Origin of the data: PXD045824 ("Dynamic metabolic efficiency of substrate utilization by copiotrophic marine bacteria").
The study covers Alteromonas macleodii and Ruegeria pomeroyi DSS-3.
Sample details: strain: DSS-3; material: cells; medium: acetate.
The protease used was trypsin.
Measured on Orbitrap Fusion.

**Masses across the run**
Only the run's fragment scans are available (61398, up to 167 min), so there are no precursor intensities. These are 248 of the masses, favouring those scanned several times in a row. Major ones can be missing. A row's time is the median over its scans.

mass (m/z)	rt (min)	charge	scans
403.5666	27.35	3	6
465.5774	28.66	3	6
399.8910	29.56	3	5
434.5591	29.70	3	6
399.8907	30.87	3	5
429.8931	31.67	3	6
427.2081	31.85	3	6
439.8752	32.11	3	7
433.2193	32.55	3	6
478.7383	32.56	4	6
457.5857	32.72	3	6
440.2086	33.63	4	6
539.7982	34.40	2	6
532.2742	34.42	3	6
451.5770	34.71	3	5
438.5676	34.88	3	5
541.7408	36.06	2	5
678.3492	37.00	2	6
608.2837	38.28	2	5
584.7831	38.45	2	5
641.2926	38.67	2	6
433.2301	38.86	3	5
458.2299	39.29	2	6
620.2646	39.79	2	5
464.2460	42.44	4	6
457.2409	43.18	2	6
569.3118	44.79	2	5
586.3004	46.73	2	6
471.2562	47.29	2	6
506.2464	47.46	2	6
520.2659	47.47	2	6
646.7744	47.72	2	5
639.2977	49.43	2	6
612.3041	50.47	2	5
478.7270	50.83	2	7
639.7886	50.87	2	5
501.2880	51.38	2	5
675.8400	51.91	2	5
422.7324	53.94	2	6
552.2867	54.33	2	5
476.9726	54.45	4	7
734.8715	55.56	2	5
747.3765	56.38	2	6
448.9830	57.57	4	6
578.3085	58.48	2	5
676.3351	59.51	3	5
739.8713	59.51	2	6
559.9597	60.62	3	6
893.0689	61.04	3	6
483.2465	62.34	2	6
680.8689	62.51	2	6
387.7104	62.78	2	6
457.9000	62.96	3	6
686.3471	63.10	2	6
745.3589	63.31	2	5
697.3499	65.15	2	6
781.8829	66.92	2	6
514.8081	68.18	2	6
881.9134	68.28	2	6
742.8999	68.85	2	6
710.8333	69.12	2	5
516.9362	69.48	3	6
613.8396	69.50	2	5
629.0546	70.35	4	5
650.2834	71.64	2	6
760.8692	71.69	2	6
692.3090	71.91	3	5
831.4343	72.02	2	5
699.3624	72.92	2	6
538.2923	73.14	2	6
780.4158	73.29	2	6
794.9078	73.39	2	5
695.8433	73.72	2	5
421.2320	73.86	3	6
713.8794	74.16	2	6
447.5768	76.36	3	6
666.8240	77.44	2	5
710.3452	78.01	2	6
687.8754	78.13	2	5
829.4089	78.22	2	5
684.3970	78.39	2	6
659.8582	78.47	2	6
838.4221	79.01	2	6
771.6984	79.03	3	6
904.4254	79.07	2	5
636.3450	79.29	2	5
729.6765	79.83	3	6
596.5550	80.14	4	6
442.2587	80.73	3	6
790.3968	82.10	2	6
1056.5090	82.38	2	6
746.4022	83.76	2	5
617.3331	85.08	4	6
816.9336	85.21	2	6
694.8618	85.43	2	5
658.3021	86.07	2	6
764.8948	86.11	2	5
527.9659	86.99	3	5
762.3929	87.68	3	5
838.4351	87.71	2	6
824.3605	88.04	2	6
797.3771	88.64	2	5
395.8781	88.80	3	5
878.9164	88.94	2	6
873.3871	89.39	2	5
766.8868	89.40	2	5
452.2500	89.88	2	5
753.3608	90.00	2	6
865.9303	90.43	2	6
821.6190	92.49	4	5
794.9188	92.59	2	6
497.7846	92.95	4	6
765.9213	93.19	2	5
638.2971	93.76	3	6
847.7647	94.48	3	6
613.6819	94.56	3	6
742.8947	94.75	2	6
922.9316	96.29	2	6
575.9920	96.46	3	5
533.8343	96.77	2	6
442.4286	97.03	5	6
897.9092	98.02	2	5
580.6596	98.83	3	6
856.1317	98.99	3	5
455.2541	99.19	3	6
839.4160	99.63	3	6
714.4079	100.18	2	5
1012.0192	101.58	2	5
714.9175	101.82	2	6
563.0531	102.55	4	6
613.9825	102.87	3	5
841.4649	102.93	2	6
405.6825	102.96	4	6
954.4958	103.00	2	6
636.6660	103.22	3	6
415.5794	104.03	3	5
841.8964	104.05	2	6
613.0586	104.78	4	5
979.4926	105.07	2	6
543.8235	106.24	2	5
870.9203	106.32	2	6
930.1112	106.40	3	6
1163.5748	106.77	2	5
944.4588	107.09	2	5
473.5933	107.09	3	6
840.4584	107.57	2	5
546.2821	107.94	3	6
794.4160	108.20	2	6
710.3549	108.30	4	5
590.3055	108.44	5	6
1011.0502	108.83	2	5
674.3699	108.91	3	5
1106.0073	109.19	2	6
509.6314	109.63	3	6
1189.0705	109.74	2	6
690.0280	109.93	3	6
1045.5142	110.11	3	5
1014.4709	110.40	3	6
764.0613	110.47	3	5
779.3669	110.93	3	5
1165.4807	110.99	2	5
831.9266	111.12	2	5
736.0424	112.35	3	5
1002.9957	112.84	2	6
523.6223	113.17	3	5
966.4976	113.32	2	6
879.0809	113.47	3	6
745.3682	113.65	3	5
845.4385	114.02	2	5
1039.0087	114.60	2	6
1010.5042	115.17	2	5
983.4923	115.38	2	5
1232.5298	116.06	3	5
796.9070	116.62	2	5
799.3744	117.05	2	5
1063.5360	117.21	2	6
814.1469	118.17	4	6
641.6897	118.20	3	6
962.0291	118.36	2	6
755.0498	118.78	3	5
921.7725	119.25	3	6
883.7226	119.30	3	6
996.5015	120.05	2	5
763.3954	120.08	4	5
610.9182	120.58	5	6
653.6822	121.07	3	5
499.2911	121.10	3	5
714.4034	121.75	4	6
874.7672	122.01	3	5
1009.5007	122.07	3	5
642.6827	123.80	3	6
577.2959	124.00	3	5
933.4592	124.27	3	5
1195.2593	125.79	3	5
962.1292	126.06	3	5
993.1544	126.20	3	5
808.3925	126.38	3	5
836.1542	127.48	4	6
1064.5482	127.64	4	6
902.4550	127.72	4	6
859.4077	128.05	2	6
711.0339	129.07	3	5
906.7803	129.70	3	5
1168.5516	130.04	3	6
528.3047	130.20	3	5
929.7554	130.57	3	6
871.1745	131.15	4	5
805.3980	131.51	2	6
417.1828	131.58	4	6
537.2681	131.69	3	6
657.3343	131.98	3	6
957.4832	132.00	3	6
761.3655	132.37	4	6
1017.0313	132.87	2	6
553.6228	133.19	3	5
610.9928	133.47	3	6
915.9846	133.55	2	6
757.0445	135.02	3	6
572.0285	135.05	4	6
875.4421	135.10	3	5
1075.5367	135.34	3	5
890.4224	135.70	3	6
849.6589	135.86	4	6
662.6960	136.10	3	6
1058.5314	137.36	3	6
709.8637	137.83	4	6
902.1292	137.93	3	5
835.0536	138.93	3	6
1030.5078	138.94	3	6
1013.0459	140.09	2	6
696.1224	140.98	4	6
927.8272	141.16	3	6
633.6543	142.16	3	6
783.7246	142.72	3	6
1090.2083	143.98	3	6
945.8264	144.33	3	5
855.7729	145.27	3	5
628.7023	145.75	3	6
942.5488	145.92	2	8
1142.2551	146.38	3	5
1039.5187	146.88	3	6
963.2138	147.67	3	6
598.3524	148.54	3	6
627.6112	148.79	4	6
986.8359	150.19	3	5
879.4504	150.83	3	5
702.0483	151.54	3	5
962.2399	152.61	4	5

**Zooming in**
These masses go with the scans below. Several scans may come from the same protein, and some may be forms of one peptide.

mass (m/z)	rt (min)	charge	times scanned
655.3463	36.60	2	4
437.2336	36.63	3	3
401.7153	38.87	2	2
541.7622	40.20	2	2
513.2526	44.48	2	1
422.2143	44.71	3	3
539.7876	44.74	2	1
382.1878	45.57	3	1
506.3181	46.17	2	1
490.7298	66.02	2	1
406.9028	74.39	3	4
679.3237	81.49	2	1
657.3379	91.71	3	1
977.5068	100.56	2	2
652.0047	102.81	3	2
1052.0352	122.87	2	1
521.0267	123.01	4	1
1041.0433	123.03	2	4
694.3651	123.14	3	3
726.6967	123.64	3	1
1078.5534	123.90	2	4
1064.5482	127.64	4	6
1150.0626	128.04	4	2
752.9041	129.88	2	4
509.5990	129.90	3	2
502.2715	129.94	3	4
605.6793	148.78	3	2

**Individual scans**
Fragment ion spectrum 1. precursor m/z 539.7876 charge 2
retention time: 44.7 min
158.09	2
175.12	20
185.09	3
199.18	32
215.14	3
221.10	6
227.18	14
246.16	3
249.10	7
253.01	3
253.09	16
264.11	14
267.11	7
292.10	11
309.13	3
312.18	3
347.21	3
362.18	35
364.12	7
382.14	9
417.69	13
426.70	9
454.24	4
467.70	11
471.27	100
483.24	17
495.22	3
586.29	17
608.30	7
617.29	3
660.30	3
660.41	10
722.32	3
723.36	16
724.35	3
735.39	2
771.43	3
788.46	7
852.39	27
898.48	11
Best candidate: ILEHDPQAR
Est. probability: 99%
Source protein: Small ribosomal subunit protein uS3 (rpsC, Q5LW56)
Explained peaks: y4 471.27, y6++ 362.18, a2 199.18, y7 852.39, y1 175.12, y5 586.29, y8++ 483.24, y6 723.36, int HD 253.09, b2 227.18, y7-H2O++ 417.69, int EHD 382.14, y7++ 426.70, b5 608.30, int EHD-H2O 364.12, int EH-H2O 249.10, int EH 267.11, y4-NH3 454.24, int LEHD 495.22, y2 246.16, y1-NH3 158.09

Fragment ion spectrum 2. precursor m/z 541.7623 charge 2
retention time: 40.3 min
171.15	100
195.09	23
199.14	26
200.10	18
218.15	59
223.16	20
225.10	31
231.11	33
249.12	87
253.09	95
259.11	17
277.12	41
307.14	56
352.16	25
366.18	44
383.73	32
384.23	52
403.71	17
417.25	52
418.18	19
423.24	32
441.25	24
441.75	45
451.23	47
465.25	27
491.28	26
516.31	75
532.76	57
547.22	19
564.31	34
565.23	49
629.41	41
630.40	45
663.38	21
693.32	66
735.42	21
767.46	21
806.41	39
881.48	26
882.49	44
Best candidate: EFIKEEC(cam)K
Est. probability: 99%
Source protein: Small ribosomal subunit protein uS3 (rpsC, Q5LW56)
Explained peaks: a2 249.12, y5 693.32, precursor-H2O++ 532.76, y2 307.14, y4 565.23, b2 277.12, y6 806.41, y4-H2O 547.22, y3-H2O 418.18, y6++ 403.71, b2-H2O 259.11
Probably mixed in: VVDHIVAQAK, 2+, precursor 540.31. Ions: b2 199.14, y2 218.15, y4 417.25, b4 451.23, y5 516.31, b5 564.31, b6 663.38, y8 881.48

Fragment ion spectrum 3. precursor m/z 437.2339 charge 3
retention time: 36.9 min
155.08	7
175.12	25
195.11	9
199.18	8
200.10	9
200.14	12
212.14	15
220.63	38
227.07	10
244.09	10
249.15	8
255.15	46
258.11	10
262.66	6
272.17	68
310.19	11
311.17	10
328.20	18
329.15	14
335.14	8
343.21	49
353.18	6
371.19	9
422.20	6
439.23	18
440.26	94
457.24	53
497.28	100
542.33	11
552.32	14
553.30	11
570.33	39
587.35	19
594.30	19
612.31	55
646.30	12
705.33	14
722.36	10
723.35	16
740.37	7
Best candidate: KAQELQDGPAPR
Est. probability: 99%
Source protein: Small ribosomal subunit protein uS3 (rpsC, Q5LW56)
Explained peaks: y5 497.28, y4 440.26, y2 272.17, y6 612.31, b4 457.24, y3 343.21, y2-NH3 255.15, b5 570.33, y4++ 220.63, y1 175.12, y6-H2O 594.30, b3 328.20, b4-H2O 439.23, y7-NH3 723.35, int AQE 329.15, b5-H2O 552.32, b2 200.14, b5-NH3 553.30, a5 542.33, b3-H2O 310.19, int QE 258.11, y7-H2O 722.36, b3-NH3 311.17, int QD 244.09, int AQ 200.10, int QEL 371.19, y5++ 249.15, int GP 155.08, y7 740.37, int QEL-H2O 353.18

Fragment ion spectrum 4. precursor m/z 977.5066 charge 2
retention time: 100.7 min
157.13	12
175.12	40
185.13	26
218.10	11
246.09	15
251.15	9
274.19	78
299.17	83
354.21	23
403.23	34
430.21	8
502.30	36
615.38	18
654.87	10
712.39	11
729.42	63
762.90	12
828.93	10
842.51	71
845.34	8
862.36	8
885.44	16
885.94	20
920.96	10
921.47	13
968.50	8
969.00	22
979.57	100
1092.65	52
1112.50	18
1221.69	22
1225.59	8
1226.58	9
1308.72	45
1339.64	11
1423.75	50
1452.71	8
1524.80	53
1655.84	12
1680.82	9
Best candidate: LANMTDSELHLNIVEVR
Est. probability: 99%
Source protein: Small ribosomal subunit protein uS3 (rpsC, Q5LW56)
Explained peaks: y8 979.57, b3 299.17, y2 274.19, y7 842.51, y6 729.42, y13 1524.80, y9 1092.65, y12 1423.75, y11 1308.72, y1 175.12, y4 502.30, y3 403.23, b2 185.13, y10 1221.69, precursor-NH3++ 969.00, y15++ iso1 885.94, y5 615.38, b10 1112.50, y15++ 885.44, int NM 246.09, y16++ iso1 921.47, a2 157.13, y13++ 762.90, y14 1655.84, b12 1339.64, int NM-CO 218.10, y16++ 920.96, y11++ 654.87, int LH 251.15, b15 1680.82, b8-NH3 845.34, b4 430.21, precursor-H2O++ 968.50, b11 1225.59, b8 862.36, b13 1452.71

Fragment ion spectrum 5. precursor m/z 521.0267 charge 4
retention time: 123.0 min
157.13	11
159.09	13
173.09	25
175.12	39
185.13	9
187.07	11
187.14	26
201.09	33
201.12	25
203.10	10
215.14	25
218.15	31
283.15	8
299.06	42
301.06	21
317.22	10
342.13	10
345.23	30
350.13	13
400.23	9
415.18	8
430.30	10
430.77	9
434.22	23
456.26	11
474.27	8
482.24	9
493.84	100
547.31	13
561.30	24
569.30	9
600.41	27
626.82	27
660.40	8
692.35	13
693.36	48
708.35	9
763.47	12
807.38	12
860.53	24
Best candidate: ADIDYALAEASTPYGIIGIK
Est. probability: 90%
Source protein: Small ribosomal subunit protein uS3 (rpsC, Q5LW56)
Explained peaks: y6 600.41, y8 860.53, y7 763.47, b2 187.07, y4 430.30, y3 317.22, y8++ 430.77, b4 415.18

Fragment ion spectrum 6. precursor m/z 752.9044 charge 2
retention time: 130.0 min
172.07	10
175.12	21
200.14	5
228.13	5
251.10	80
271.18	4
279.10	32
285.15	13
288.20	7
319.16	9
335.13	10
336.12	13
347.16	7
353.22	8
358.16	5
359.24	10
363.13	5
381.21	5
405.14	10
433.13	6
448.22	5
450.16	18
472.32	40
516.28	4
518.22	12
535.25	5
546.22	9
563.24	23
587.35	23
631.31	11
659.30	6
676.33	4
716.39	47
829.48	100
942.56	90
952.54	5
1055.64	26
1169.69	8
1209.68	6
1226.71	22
Best candidate: DYGNLLLEDLAIR
Est. probability: 99%
Source protein: Small ribosomal subunit protein uS3 (rpsC, Q5LW56)
Explained peaks: y7 829.48, y8 942.56, a2 251.10, y6 716.39, y4 472.32, b2 279.10, y9 1055.64, b5 563.24, y5 587.35, y11 1226.71, y1 175.12, b4 450.16, int GNL 285.15, b3 336.12, int GN 172.07, y3 359.24, int YGN 335.13, b5-NH3 546.22, y10 1169.69, y2 288.20, b4-NH3 433.13, y11-NH3 1209.68, b6-NH3 659.30, a5 535.25, int LED 358.16, int YGNL 448.22, int NL-CO 200.14, int NL 228.13, y2-NH3 271.18, b6 676.33

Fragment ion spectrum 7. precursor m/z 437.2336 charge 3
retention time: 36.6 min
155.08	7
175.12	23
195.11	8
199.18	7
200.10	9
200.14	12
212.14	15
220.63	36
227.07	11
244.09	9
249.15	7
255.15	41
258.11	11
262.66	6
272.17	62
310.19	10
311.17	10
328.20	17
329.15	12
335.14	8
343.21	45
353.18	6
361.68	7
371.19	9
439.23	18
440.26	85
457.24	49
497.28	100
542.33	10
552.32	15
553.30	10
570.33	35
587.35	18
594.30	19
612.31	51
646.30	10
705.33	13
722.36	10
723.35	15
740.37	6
Same precursor as scan 3 and at about the same time. Shared peaks include that scan's y2, y3, y4, y4++, y5, y5++, y6 and y7.
Best candidate: KAQELQDGPAPR
Est. probability: 99%
Source protein: Small ribosomal subunit protein uS3 (rpsC, Q5LW56)
Explained peaks: y5 497.28, y4 440.26, y2 272.17, y6 612.31, b4 457.24, y3 343.21, y2-NH3 255.15, y4++ 220.63, b5 570.33, y1 175.12, y6-H2O 594.30, b4-H2O 439.23, b3 328.20, y7-NH3 723.35, b5-H2O 552.32, int AQE 329.15, b2 200.14, int QE 258.11, a5 542.33, b3-NH3 311.17, y7-H2O 722.36, b3-H2O 310.19, int QD 244.09, int AQ 200.10, int QEL 371.19, int GP 155.08, y5++ 249.15, y7-H2O++ 361.68, y7 740.37, int QEL-H2O 353.18

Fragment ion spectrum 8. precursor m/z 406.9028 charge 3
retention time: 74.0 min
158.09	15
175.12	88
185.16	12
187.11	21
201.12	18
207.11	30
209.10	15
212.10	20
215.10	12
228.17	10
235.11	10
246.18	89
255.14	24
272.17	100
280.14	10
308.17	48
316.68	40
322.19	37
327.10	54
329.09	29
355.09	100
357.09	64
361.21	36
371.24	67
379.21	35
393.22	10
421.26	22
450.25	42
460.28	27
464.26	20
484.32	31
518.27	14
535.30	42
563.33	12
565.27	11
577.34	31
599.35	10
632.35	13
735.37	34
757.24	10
Best candidate: AVHAALGDIVPR
Est. probability: 99%
Source protein: BolA protein, truncation (SPO2849, Q5LPJ9)
Explained peaks: y2 272.17, y1 175.12, y3 371.24, b3 308.17, b5 450.25, b4 379.21, b8 735.37, y4 484.32, y2-NH3 255.14, y1-NH3 158.09, b6 563.33, y5 599.35, int HAAL 393.22, int HAA 280.14

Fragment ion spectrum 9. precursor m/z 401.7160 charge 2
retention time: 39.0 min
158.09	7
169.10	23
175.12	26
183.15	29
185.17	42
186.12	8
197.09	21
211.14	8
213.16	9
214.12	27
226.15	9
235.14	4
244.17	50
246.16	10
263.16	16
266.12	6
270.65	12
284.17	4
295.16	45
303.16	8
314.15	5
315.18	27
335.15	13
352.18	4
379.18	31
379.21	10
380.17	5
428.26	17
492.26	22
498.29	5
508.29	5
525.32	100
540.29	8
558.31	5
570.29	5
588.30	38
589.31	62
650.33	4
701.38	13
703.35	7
Best candidate: VNPIGM(ox)R
Est. probability: 99%
Source protein: Small ribosomal subunit protein uS3 (rpsC, Q5LW56)
Explained peaks: y5-CH4SO 525.32, y5 589.31, y5++ 295.16, y3 379.18, y3-CH4SO 315.18, b2 214.12, y1 175.12, y4 492.26, b2-NH3 197.09, y4-CH4SO 428.26, y5-CH4SO++ 263.16, a2 186.12, y6 703.35, y1-NH3 158.09, y6++ 352.18

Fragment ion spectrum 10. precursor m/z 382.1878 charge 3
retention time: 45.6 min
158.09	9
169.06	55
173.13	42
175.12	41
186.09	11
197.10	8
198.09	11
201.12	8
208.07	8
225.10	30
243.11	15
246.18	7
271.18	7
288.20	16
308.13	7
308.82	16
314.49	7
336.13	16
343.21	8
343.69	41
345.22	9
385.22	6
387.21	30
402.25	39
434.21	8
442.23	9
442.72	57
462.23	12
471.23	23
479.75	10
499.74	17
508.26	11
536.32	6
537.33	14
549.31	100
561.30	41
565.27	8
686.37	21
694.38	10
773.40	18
Best candidate: EGGQSHFNIR
Est. probability: 99%
Source protein: BolA protein, truncation (SPO2849, Q5LPJ9)
Explained peaks: y4 549.31, y7-NH3++ 442.72, b2-H2O 169.06, y1 175.12, y5++ 343.69, y3 402.25, int SH 225.10, y6++ 387.21, y8-NH3++ 471.23, y5 686.37, y6 773.40, y9-NH3++ 499.74, y2 288.20, int GGQ 243.11, int GQ 186.09, y9++ 508.26, y8++ 479.75, y7-H2O++ 442.23, y1-NH3 158.09, int SH-CO 197.10, y2-NH3 271.18, y3-NH3 385.22

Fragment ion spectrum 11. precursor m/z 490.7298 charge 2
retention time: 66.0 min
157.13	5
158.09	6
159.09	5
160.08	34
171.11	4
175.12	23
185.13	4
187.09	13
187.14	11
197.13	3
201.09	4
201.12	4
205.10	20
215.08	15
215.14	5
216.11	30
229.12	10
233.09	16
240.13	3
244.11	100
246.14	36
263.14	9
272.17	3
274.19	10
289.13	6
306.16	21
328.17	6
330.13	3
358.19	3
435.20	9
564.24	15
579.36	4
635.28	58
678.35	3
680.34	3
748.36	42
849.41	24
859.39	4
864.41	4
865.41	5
Best candidate: MTIAEEMR
Est. probability: 99%
Source protein: BolA protein, truncation (SPO2849, Q5LPJ9)
Explained peaks: y5 635.28, y6 748.36, y7 849.41, y1 175.12, y2 306.16, a2 205.10, b2 233.09, b2-H2O 215.08, y4 564.24, int TI-CO 187.14, y3 435.20, y1-NH3 158.09, b3-H2O 328.17, y2-NH3 289.13, int IA-CO 157.13, int TI 215.14, int AE 201.09, int IA 185.13, int TI-H2O 197.13, int AEE 330.13

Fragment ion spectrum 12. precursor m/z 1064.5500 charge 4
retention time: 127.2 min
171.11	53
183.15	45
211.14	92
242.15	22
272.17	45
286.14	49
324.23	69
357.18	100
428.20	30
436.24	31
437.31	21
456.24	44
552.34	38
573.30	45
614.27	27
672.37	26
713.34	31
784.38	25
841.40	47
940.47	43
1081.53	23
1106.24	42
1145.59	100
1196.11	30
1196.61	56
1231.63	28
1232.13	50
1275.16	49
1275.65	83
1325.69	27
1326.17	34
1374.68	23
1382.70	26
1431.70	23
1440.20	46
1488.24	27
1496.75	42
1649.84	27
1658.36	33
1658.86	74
Best candidate: none found

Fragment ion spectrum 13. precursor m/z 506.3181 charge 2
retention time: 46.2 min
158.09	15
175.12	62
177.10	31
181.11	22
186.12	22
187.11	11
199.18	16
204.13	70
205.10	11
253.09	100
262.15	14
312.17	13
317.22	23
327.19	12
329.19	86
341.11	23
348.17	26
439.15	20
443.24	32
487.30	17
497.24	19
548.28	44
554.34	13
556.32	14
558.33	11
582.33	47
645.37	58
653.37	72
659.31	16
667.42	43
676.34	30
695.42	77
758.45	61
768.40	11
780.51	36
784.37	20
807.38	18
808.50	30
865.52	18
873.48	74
Best candidate: TARPGVIIGK
Est. probability: 99%
Source protein: Small ribosomal subunit protein uS3 (rpsC, Q5LW56)
Explained peaks: b3 329.19, b7 695.42, y2 204.13, b6 582.33, a7 667.42, a8 780.51, b8 808.50, y3 317.22, y2-H2O 186.12, b9 865.52, a6 554.34, b3-NH3 312.17, y2-NH3 187.11

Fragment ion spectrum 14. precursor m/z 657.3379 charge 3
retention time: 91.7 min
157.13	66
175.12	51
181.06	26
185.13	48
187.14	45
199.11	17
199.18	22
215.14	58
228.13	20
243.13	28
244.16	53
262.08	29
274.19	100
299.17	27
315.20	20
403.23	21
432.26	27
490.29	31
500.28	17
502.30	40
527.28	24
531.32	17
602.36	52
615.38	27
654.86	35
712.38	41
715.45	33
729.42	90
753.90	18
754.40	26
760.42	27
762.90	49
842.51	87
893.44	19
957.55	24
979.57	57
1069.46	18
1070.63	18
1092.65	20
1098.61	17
Compared with scan 4, this peptide measures about 15.99 Da heavier. Recurring here: scan 4's y4, y5, y6, y7, y8, y9, y11++ and y13++. Shifted by that mass, divided by the ion's charge: scan 4's y15++ to 893.44.
Best candidate: LANM(ox)TDSELHLNIVEVR
Est. probability: 99%
Source protein: Small ribosomal subunit protein uS3 (rpsC, Q5LW56)
Explained peaks: y2 274.19, y6 729.42, y7 842.51, a2 157.13, int EL-CO 215.14, y8 979.57, y1 175.12, y13++ 762.90, b2 185.13, y12++ 712.38, y4 502.30, y11++ 654.86, y8++ 490.29, int NM(ox) 262.08, int EL 243.13, y5 615.38, b3 299.17, y13-H2O++ iso1 754.40, y3 403.23, y9 1092.65, int LN 228.13, y15++ 893.44, y13-H2O++ 753.90

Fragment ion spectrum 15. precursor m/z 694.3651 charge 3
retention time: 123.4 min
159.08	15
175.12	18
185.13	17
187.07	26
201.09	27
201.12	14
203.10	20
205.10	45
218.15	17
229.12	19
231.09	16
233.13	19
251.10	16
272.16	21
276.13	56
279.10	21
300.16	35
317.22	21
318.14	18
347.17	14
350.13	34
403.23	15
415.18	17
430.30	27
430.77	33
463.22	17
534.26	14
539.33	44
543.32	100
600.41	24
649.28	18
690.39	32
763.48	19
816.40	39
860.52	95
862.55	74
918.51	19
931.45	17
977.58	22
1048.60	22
Same neutral mass as scan 5, at another charge and at about the same time. The peaks in common include that scan's b2, b4, y3, y4, y6, y7, y8 and y8++.
Best candidate: ADIDYALAEASTPYGIIGIK
Est. probability: 99%
Source protein: Small ribosomal subunit protein uS3 (rpsC, Q5LW56)
Explained peaks: y8 860.52, b3 300.16, int DYA 350.13, y8++ 430.77, y4 430.30, b2 187.07, y6 600.41, y10 1048.60, y3 317.22, a3 272.16, y7 763.48, b6 649.28, int PYG 318.14, int IDYA 463.22, b4 415.18, a2 159.08
Probably mixed in: FGAAPTKFDVQDLFPLTGR, 3+, precursor 694.03. Ions: y1 175.12, b2 205.10, b3 276.13, b4 347.17, y5 543.32, y6 690.39, y8 918.51

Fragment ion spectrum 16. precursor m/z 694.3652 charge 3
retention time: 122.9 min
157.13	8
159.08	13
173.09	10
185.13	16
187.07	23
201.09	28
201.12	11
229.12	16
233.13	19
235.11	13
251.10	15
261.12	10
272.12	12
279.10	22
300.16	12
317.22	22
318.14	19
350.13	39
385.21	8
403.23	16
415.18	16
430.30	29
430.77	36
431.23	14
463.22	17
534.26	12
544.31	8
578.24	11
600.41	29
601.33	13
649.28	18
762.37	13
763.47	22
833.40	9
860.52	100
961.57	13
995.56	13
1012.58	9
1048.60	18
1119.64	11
Same precursor as scan 15. Shared peaks include scan 15's b6, y3, y4, y6, y7, y8, y8++ and y10.
Best candidate: ADIDYALAEASTPYGIIGIK
Est. probability: 99%
Source protein: Small ribosomal subunit protein uS3 (rpsC, Q5LW56)
Explained peaks: y8 860.52, int DYA 350.13, y8++ 430.77, y6 600.41, y4 430.30, int AE 201.09, b2 187.07, y7 763.47, int DY 279.10, y3 317.22, int PY-CO 233.13, int PYG 318.14, b6 649.28, y10 1048.60, int IDYA 463.22, int AL 185.13, int DI 229.12, b4 415.18, int DY-CO 251.10, int PYGI 431.23, b7 762.37, a2 159.08, y9 961.57, int YA 235.11, int PYGIIG 601.33, int AEA 272.12, b3 300.16, y11 1119.64, b5 578.24, int DI-CO 201.12, int PY 261.12, int AE-CO 173.09, b8 833.40, int ALAE 385.21, int AL-CO 157.13, int PYGII 544.31

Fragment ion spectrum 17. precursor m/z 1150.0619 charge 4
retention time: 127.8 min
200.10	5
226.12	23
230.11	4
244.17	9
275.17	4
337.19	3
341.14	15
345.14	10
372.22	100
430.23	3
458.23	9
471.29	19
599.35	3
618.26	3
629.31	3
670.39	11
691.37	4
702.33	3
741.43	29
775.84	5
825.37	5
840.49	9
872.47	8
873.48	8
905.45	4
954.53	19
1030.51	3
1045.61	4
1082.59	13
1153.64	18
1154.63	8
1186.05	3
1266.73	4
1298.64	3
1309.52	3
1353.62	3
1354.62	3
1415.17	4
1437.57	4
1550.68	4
Best candidate: not identified

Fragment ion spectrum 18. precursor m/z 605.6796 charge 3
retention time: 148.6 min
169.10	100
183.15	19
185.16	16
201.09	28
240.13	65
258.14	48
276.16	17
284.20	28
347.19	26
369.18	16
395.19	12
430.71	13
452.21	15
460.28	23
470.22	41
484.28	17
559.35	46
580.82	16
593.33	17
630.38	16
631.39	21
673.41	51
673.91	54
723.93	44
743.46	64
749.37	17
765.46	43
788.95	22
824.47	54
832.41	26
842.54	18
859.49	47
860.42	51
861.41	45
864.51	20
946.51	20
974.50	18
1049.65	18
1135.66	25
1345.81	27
Best candidate: unknown

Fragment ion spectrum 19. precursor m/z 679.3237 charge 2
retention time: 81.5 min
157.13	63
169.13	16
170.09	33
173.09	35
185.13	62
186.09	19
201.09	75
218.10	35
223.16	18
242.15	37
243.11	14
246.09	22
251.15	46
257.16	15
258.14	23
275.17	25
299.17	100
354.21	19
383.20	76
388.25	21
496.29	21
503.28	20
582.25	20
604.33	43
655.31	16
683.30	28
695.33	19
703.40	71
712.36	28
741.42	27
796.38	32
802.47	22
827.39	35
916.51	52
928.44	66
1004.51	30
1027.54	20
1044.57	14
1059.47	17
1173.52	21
Relative to scan 4, this peptide measures about 596.37 Da lighter. Recurring here: scan 4's b2 and b3. Shifted by that mass: that scan's y8 to 383.20 (y3 here), y9 to 496.29 (y4 here), y11 to 712.36 (y6 here), y12 to 827.39 (y7 here), y13 to 928.44 (y8 here).
Best candidate: LANMTDSELHLN
Est. probability: 99%
Source protein: Small ribosomal subunit protein uS3 (rpsC, Q5LW56)
Explained peaks: b3 299.17, y3 383.20, y8 928.44, a2 157.13, b2 185.13, y7 827.39, y6 712.36, y10 1173.52, y4 496.29, y6-NH3 695.33, y9 1059.47

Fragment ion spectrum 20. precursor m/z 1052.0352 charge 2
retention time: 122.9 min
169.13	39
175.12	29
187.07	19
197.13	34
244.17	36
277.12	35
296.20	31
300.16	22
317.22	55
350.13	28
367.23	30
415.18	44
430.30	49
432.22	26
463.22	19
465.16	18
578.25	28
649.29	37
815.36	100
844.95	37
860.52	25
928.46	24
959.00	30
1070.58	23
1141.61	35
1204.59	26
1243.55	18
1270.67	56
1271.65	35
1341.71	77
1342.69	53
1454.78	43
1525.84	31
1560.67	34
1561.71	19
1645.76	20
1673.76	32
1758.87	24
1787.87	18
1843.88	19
Best candidate: unassigned

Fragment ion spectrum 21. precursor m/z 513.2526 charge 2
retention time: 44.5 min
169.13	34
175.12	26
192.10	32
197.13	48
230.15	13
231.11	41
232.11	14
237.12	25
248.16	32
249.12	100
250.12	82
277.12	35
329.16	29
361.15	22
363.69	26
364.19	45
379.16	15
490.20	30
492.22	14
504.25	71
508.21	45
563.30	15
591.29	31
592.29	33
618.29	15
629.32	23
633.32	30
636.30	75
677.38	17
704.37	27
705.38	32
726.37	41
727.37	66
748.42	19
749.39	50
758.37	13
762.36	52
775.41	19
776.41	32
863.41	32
Relative to scan 2, this peptide measures about 57.02 Da lighter. The peaks in common include scan 2's b2. Moved by the same mass: scan 2's y2 to 250.12, y4 to 508.21, y5 to 636.30, y6 to 749.39.
Best candidate: EFIKEECK
Est. probability: 99%
Source protein: Small ribosomal subunit protein uS3 (rpsC, Q5LW56)
Explained peaks: a2 249.12, y2 250.12, y5 636.30, precursor-H2O++ 504.25, y6 749.39, y4 508.21, b2 277.12, y4-H2O 490.20, b5-H2O 629.32, y3-H2O 361.15, y5-H2O 618.29, y3 379.16, y2-H2O 232.11, b6-H2O 758.37

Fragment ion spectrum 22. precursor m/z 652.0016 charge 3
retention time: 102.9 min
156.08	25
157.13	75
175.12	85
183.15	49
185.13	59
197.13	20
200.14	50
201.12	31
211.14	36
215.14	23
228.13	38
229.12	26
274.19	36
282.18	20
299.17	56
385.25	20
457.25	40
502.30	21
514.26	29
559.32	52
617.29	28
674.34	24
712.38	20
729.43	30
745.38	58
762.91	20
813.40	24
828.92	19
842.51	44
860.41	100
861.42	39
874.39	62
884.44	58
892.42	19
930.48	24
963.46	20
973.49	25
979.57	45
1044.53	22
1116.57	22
Same neutral mass as scan 4, at another charge, but 2 min later. Recurring here: that scan's b3, y1, y2, y4, y6, y7, y8 and y13++.
Best candidate: LANMTDSELHLNIVEVR
Est. probability: 90%
Source protein: Small ribosomal subunit protein uS3 (rpsC, Q5LW56)
Explained peaks: y1 175.12, a2 157.13, b2 185.13, b3 299.17, y8 979.57, y7 842.51, y2 274.19, y6 729.43, y4 502.30, y13++ 762.91, y12++ 712.38

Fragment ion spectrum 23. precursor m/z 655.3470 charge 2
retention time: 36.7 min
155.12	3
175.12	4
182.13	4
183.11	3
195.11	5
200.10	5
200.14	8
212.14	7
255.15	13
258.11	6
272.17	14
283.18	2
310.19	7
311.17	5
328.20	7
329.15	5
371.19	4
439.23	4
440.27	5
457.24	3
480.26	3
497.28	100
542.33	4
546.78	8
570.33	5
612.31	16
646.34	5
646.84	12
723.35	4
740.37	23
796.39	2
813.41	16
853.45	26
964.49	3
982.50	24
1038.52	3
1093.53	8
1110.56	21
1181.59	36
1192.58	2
The same neutral mass as scan 3, in a different charge state and at about the same time. Recurring here: that scan's b3, b4, b5, y1, y2, y5, y6 and y7.
Best candidate: KAQELQDGPAPR
Est. probability: 99%
Source protein: Small ribosomal subunit protein uS3 (rpsC, Q5LW56)
Explained peaks: y5 497.28, y11 1181.59, y8 853.45, y9 982.50, y7 740.37, y10 1110.56, b7 813.41, y6 612.31, y2 272.17, y2-NH3 255.15, precursor-NH3++ 646.84, y10-NH3 1093.53, b2 200.14, y10-H2O++ 546.78, b3 328.20, b3-H2O 310.19, int QE 258.11, int AQE 329.15, b3-NH3 311.17, int AQ 200.10, b5 570.33, precursor-H2O++ 646.34, y7-NH3 723.35, int QEL 371.19, a5 542.33, b4-H2O 439.23, y1 175.12, b2-H2O 182.13, b2-NH3 183.11, b4 457.24, b10 1038.52, y5-NH3 480.26, y9-H2O 964.49, b7-NH3 796.39

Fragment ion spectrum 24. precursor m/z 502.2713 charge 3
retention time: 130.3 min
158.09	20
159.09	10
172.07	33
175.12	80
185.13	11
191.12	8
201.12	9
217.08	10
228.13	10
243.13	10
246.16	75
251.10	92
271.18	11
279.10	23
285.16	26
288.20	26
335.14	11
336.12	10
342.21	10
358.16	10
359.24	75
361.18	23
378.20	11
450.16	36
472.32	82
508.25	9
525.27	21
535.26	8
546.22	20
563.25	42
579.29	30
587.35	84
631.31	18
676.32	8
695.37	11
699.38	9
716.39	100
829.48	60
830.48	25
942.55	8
Same neutral mass as scan 6, at another charge and at about the same time. The peaks in common include scan 6's y1, y2, y3, y4, y5, y6, y7 and y8.
Best candidate: DYGNLLLEDLAIR
Est. probability: 99%
Source protein: Small ribosomal subunit protein uS3 (rpsC, Q5LW56)
Explained peaks: y6 716.39, a2 251.10, y5 587.35, y4 472.32, y1 175.12, y3 359.24, y7 829.48, b5 563.25, b4 450.16, int GN 172.07, y2 288.20, int GNL 285.16, b2 279.10, b5-NH3 546.22, y1-NH3 158.09, y2-NH3 271.18, int YGN 335.14, int LA 185.13, int LE 243.13, y3-NH3 342.21, int LED 358.16, b3 336.12, int NL 228.13, y6-NH3 699.38, b6 676.32, y8 942.55

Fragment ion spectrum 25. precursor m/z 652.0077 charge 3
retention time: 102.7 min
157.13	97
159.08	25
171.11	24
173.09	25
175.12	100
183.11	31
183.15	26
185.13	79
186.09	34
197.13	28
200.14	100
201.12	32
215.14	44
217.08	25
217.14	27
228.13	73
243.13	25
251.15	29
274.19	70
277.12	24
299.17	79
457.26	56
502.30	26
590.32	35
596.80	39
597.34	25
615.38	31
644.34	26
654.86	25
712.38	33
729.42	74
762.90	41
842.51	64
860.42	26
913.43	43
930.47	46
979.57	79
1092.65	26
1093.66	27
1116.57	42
Same neutral mass as scan 4, in a different charge state, but 2 min later. The peaks in common include that scan's y4, y5, y6, y7, y8, y9, y11++ and y13++.
Best candidate: LANMTDSELHLNIVEVR
Est. probability: 99%
Source protein: Small ribosomal subunit protein uS3 (rpsC, Q5LW56)
Explained peaks: y1 175.12, int LN-CO 200.14, a2 157.13, y8 979.57, b3 299.17, b2 185.13, y6 729.42, int LN 228.13, y2 274.19, y7 842.51, int EL-CO 215.14, y13++ 762.90, int AN 186.09, y12++ 712.38, y5 615.38, int LH 251.15, y9 iso1 1093.66, y4 502.30, y9 1092.65, int TD 217.08, y11++ 654.86, int EL 243.13

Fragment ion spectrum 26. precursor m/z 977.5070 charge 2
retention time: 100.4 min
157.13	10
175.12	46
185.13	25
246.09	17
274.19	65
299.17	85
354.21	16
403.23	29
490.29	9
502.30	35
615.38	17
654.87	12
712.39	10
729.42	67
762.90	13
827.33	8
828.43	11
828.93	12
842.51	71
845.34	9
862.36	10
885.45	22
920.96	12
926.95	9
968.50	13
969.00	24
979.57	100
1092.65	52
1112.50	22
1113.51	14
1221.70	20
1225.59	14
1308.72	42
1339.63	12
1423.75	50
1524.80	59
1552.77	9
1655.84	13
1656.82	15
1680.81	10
Same precursor as scan 4 and at about the same time. Recurring here: scan 4's y11, y11++, y12, y13, y13++, y14, y15++ and y16++.
Best candidate: LANMTDSELHLNIVEVR
Est. probability: 99%
Source protein: Small ribosomal subunit protein uS3 (rpsC, Q5LW56)
Explained peaks: y8 979.57, b3 299.17, y7 842.51, y6 729.42, y2 274.19, y13 1524.80, y9 1092.65, y12 1423.75, y1 175.12, y11 1308.72, y4 502.30, y3 403.23, b2 185.13, precursor-NH3++ 969.00, y15++ 885.45, b10 1112.50, y10 1221.70, int NM 246.09, y5 615.38, b11 1225.59, y13++ 762.90, y14 1655.84, precursor-H2O++ 968.50, y16++ 920.96, y14++ iso1 828.93, y11++ 654.87, b12 1339.63, y14++ 828.43, b8 862.36, b15 1680.81, a2 157.13, b8-NH3 845.34, y8++ 490.29

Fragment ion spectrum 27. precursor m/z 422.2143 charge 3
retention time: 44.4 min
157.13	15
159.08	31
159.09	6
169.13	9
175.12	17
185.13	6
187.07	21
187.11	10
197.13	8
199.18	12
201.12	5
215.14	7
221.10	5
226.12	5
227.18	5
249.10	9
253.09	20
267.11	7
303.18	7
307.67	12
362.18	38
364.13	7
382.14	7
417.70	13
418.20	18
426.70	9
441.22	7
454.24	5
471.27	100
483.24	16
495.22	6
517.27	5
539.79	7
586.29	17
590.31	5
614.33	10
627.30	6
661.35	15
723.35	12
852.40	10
Relative to scan 1, this peptide measures about 186.06 Da heavier. Shared peaks include that scan's y1, y4, y5, y6, y6++, y7, y7++ and y8++.
Best candidate: GEILEHDPQAR
Est. probability: 99%
Source protein: Small ribosomal subunit protein uS3 (rpsC, Q5LW56)
Explained peaks: y4 471.27, y6++ 362.18, a2 159.08, b2 187.07, int HD 253.09, y5 586.29, y1 175.12, y8++ 483.24, y7-H2O++ 417.70, y6 723.35, int IL-CO 199.18, y7 852.40, int EH-H2O 249.10, y7++ 426.70, int EHD-H2O 364.13, int EHD 382.14, int EH 267.11, y9++ 539.79, int LEHD 495.22, int IL 227.18, int PQ 226.12, y4-NH3 454.24

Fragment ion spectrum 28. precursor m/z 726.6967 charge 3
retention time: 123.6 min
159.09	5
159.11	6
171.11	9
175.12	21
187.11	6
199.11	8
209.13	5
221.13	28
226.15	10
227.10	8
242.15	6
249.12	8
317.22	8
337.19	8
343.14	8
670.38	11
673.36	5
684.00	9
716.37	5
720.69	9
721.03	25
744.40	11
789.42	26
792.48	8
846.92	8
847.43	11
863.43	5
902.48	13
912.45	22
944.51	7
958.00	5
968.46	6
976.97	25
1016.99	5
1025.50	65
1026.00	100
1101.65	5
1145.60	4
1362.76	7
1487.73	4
Best candidate: KPEMDAQLVAESIAQQLER with a sodium ion in place of a proton (+21.982 Da); the site is not settled
Est. probability: 90%
Source protein: Small ribosomal subunit protein uS3 (rpsC, Q5LW56)
Explained peaks: y18++ iso1 1026.00, y18++ 1025.50, y14++ 789.42, y17++ 976.97, precursor-NH3+++ 721.03, y16++ 912.45, y1 175.12, y6 744.40, y15++ iso1 847.43, b2 226.15, y18+++ 684.00, precursor-H2O+++ 720.69, int VA 171.11, y15++ 846.92, int PE 227.10, int PE-CO 199.11, y5++ 337.19, y8 944.51, int QL 242.15, y17-NH3++ 968.46, y18-NH3++ 1016.99, y3++ 209.13, y5 673.36

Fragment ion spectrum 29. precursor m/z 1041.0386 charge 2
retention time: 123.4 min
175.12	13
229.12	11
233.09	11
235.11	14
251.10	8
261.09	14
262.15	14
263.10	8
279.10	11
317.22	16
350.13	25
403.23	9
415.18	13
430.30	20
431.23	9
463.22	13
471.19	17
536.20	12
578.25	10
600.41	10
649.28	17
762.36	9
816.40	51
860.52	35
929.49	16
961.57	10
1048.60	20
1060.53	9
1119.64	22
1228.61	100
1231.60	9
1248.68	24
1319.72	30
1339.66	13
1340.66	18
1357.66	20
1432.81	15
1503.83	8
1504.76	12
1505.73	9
Same neutral mass as scan 15, at another charge and at about the same time. The peaks in common include that scan's b4, b6, y3, y4, y6, y8 and y10.
Best candidate: ADIDYALAEASTPYGIIGIK
Est. probability: 99%
Source protein: Small ribosomal subunit protein uS3 (rpsC, Q5LW56)
Explained peaks: y8 860.52, y13 1319.72, int DYA 350.13, y12 1248.68, y11 1119.64, y10 1048.60, y4 430.30, b6 649.28, y3 317.22, y14 1432.81, b4 415.18, int IDYA 463.22, b5 578.25, y9 961.57, y6 600.41, int PYGI 431.23, b7 762.36, y15 1503.83

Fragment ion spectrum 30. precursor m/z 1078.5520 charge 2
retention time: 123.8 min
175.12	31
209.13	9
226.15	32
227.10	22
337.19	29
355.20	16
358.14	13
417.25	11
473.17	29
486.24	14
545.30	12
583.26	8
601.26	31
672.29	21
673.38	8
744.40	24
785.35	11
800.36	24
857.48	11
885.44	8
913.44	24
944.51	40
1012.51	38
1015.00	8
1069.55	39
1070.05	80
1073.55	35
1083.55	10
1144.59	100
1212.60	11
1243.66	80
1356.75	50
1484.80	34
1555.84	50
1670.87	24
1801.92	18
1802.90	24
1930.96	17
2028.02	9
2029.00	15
Relative to scan 28, this peptide measures about 21.98 Da lighter. Recurring here: that scan's b2, y1, y6 and y8.
Best candidate: KPEMDAQLVAESIAQQLER
Est. probability: 99%
Source protein: Small ribosomal subunit protein uS3 (rpsC, Q5LW56)
Explained peaks: y10 1144.59, y11 1243.66, precursor-NH3++ 1070.05, y12 1356.75, y14 1555.84, y8 944.51, precursor-H2O++ 1069.55, b9 1012.51, y9 1073.55, y13 1484.80, b2 226.15, b5 601.26, y1 175.12, int PEMD 473.17, b3-H2O 337.19, b8 913.44, y15 1670.87, y6 744.40, b7 800.36, int PE 227.10, y16 1801.92, y17 1930.96, b3 355.20, b4 486.24, int PEM 358.14, y4 545.30, y7 857.48, y3 417.25, b11 1212.60, b10 1083.55, b2-NH3 209.13, y18 2028.02, b5-H2O 583.26

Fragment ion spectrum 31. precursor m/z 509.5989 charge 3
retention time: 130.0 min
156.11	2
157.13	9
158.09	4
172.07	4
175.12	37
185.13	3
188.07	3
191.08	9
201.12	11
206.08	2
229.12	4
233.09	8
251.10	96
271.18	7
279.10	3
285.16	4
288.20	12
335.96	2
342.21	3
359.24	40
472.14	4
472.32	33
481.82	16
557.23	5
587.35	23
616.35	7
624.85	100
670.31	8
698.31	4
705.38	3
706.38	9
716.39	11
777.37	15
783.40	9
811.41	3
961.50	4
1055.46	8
Best candidate: none found

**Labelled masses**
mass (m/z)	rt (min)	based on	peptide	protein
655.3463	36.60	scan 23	KAQELQDGPAPR	rpsC
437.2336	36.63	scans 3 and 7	KAQELQDGPAPR	rpsC
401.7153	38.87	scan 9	VNPIGM(ox)R	rpsC
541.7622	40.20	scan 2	EFIKEEC(cam)K	rpsC
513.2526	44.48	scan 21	EFIKEECK	rpsC
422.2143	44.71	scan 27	GEILEHDPQAR	rpsC
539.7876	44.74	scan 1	ILEHDPQAR	rpsC
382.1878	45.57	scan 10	EGGQSHFNIR	BolA protein, truncation (Q5LPJ9)
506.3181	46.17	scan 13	TARPGVIIGK	rpsC
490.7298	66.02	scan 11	MTIAEEMR	BolA protein, truncation (Q5LPJ9)
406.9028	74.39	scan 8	AVHAALGDIVPR	BolA protein, truncation (Q5LPJ9)
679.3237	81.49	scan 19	LANMTDSELHLN	rpsC
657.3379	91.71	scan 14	LANM(ox)TDSELHLNIVEVR	rpsC
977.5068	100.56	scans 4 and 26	LANMTDSELHLNIVEVR	rpsC
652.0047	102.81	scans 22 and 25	LANMTDSELHLNIVEVR	rpsC
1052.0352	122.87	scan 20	unlabelled	-
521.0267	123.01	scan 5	ADIDYALAEASTPYGIIGIK	rpsC
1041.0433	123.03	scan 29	ADIDYALAEASTPYGIIGIK	rpsC
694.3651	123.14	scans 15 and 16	ADIDYALAEASTPYGIIGIK	rpsC
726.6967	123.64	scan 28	KPEMDAQLVAESIAQQLER plus a sodium ion in place of a proton (+21.982 Da), site not determined	rpsC
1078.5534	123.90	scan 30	KPEMDAQLVAESIAQQLER	rpsC
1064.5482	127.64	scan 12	unlabelled	-
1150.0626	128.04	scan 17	unlabelled	-
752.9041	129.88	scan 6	DYGNLLLEDLAIR	rpsC
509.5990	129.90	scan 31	unlabelled	-
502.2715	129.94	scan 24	DYGNLLLEDLAIR	rpsC
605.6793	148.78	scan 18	unlabelled	-

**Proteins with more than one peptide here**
- Scans 1, 2, 3, 4, 5, 6, 7, 9, 13, 14, 15, 16, 19, 21, 22, 23, 24, 25, 26, 27, 28, 29 and 30: 11 peptides of Small ribosomal subunit protein uS3 (rpsC, Q5LW56). These scans cover residues 5-11, 28-48, 70-79, 91-126, 180-199, 205-215 and 218-229 of its 235 residues.
- Scans 8, 10 and 11: 3 peptides of BolA protein, truncation (SPO2849, Q5LPJ9). These scans cover residues 1-8, 37-46 and 63-74 of its 84 residues.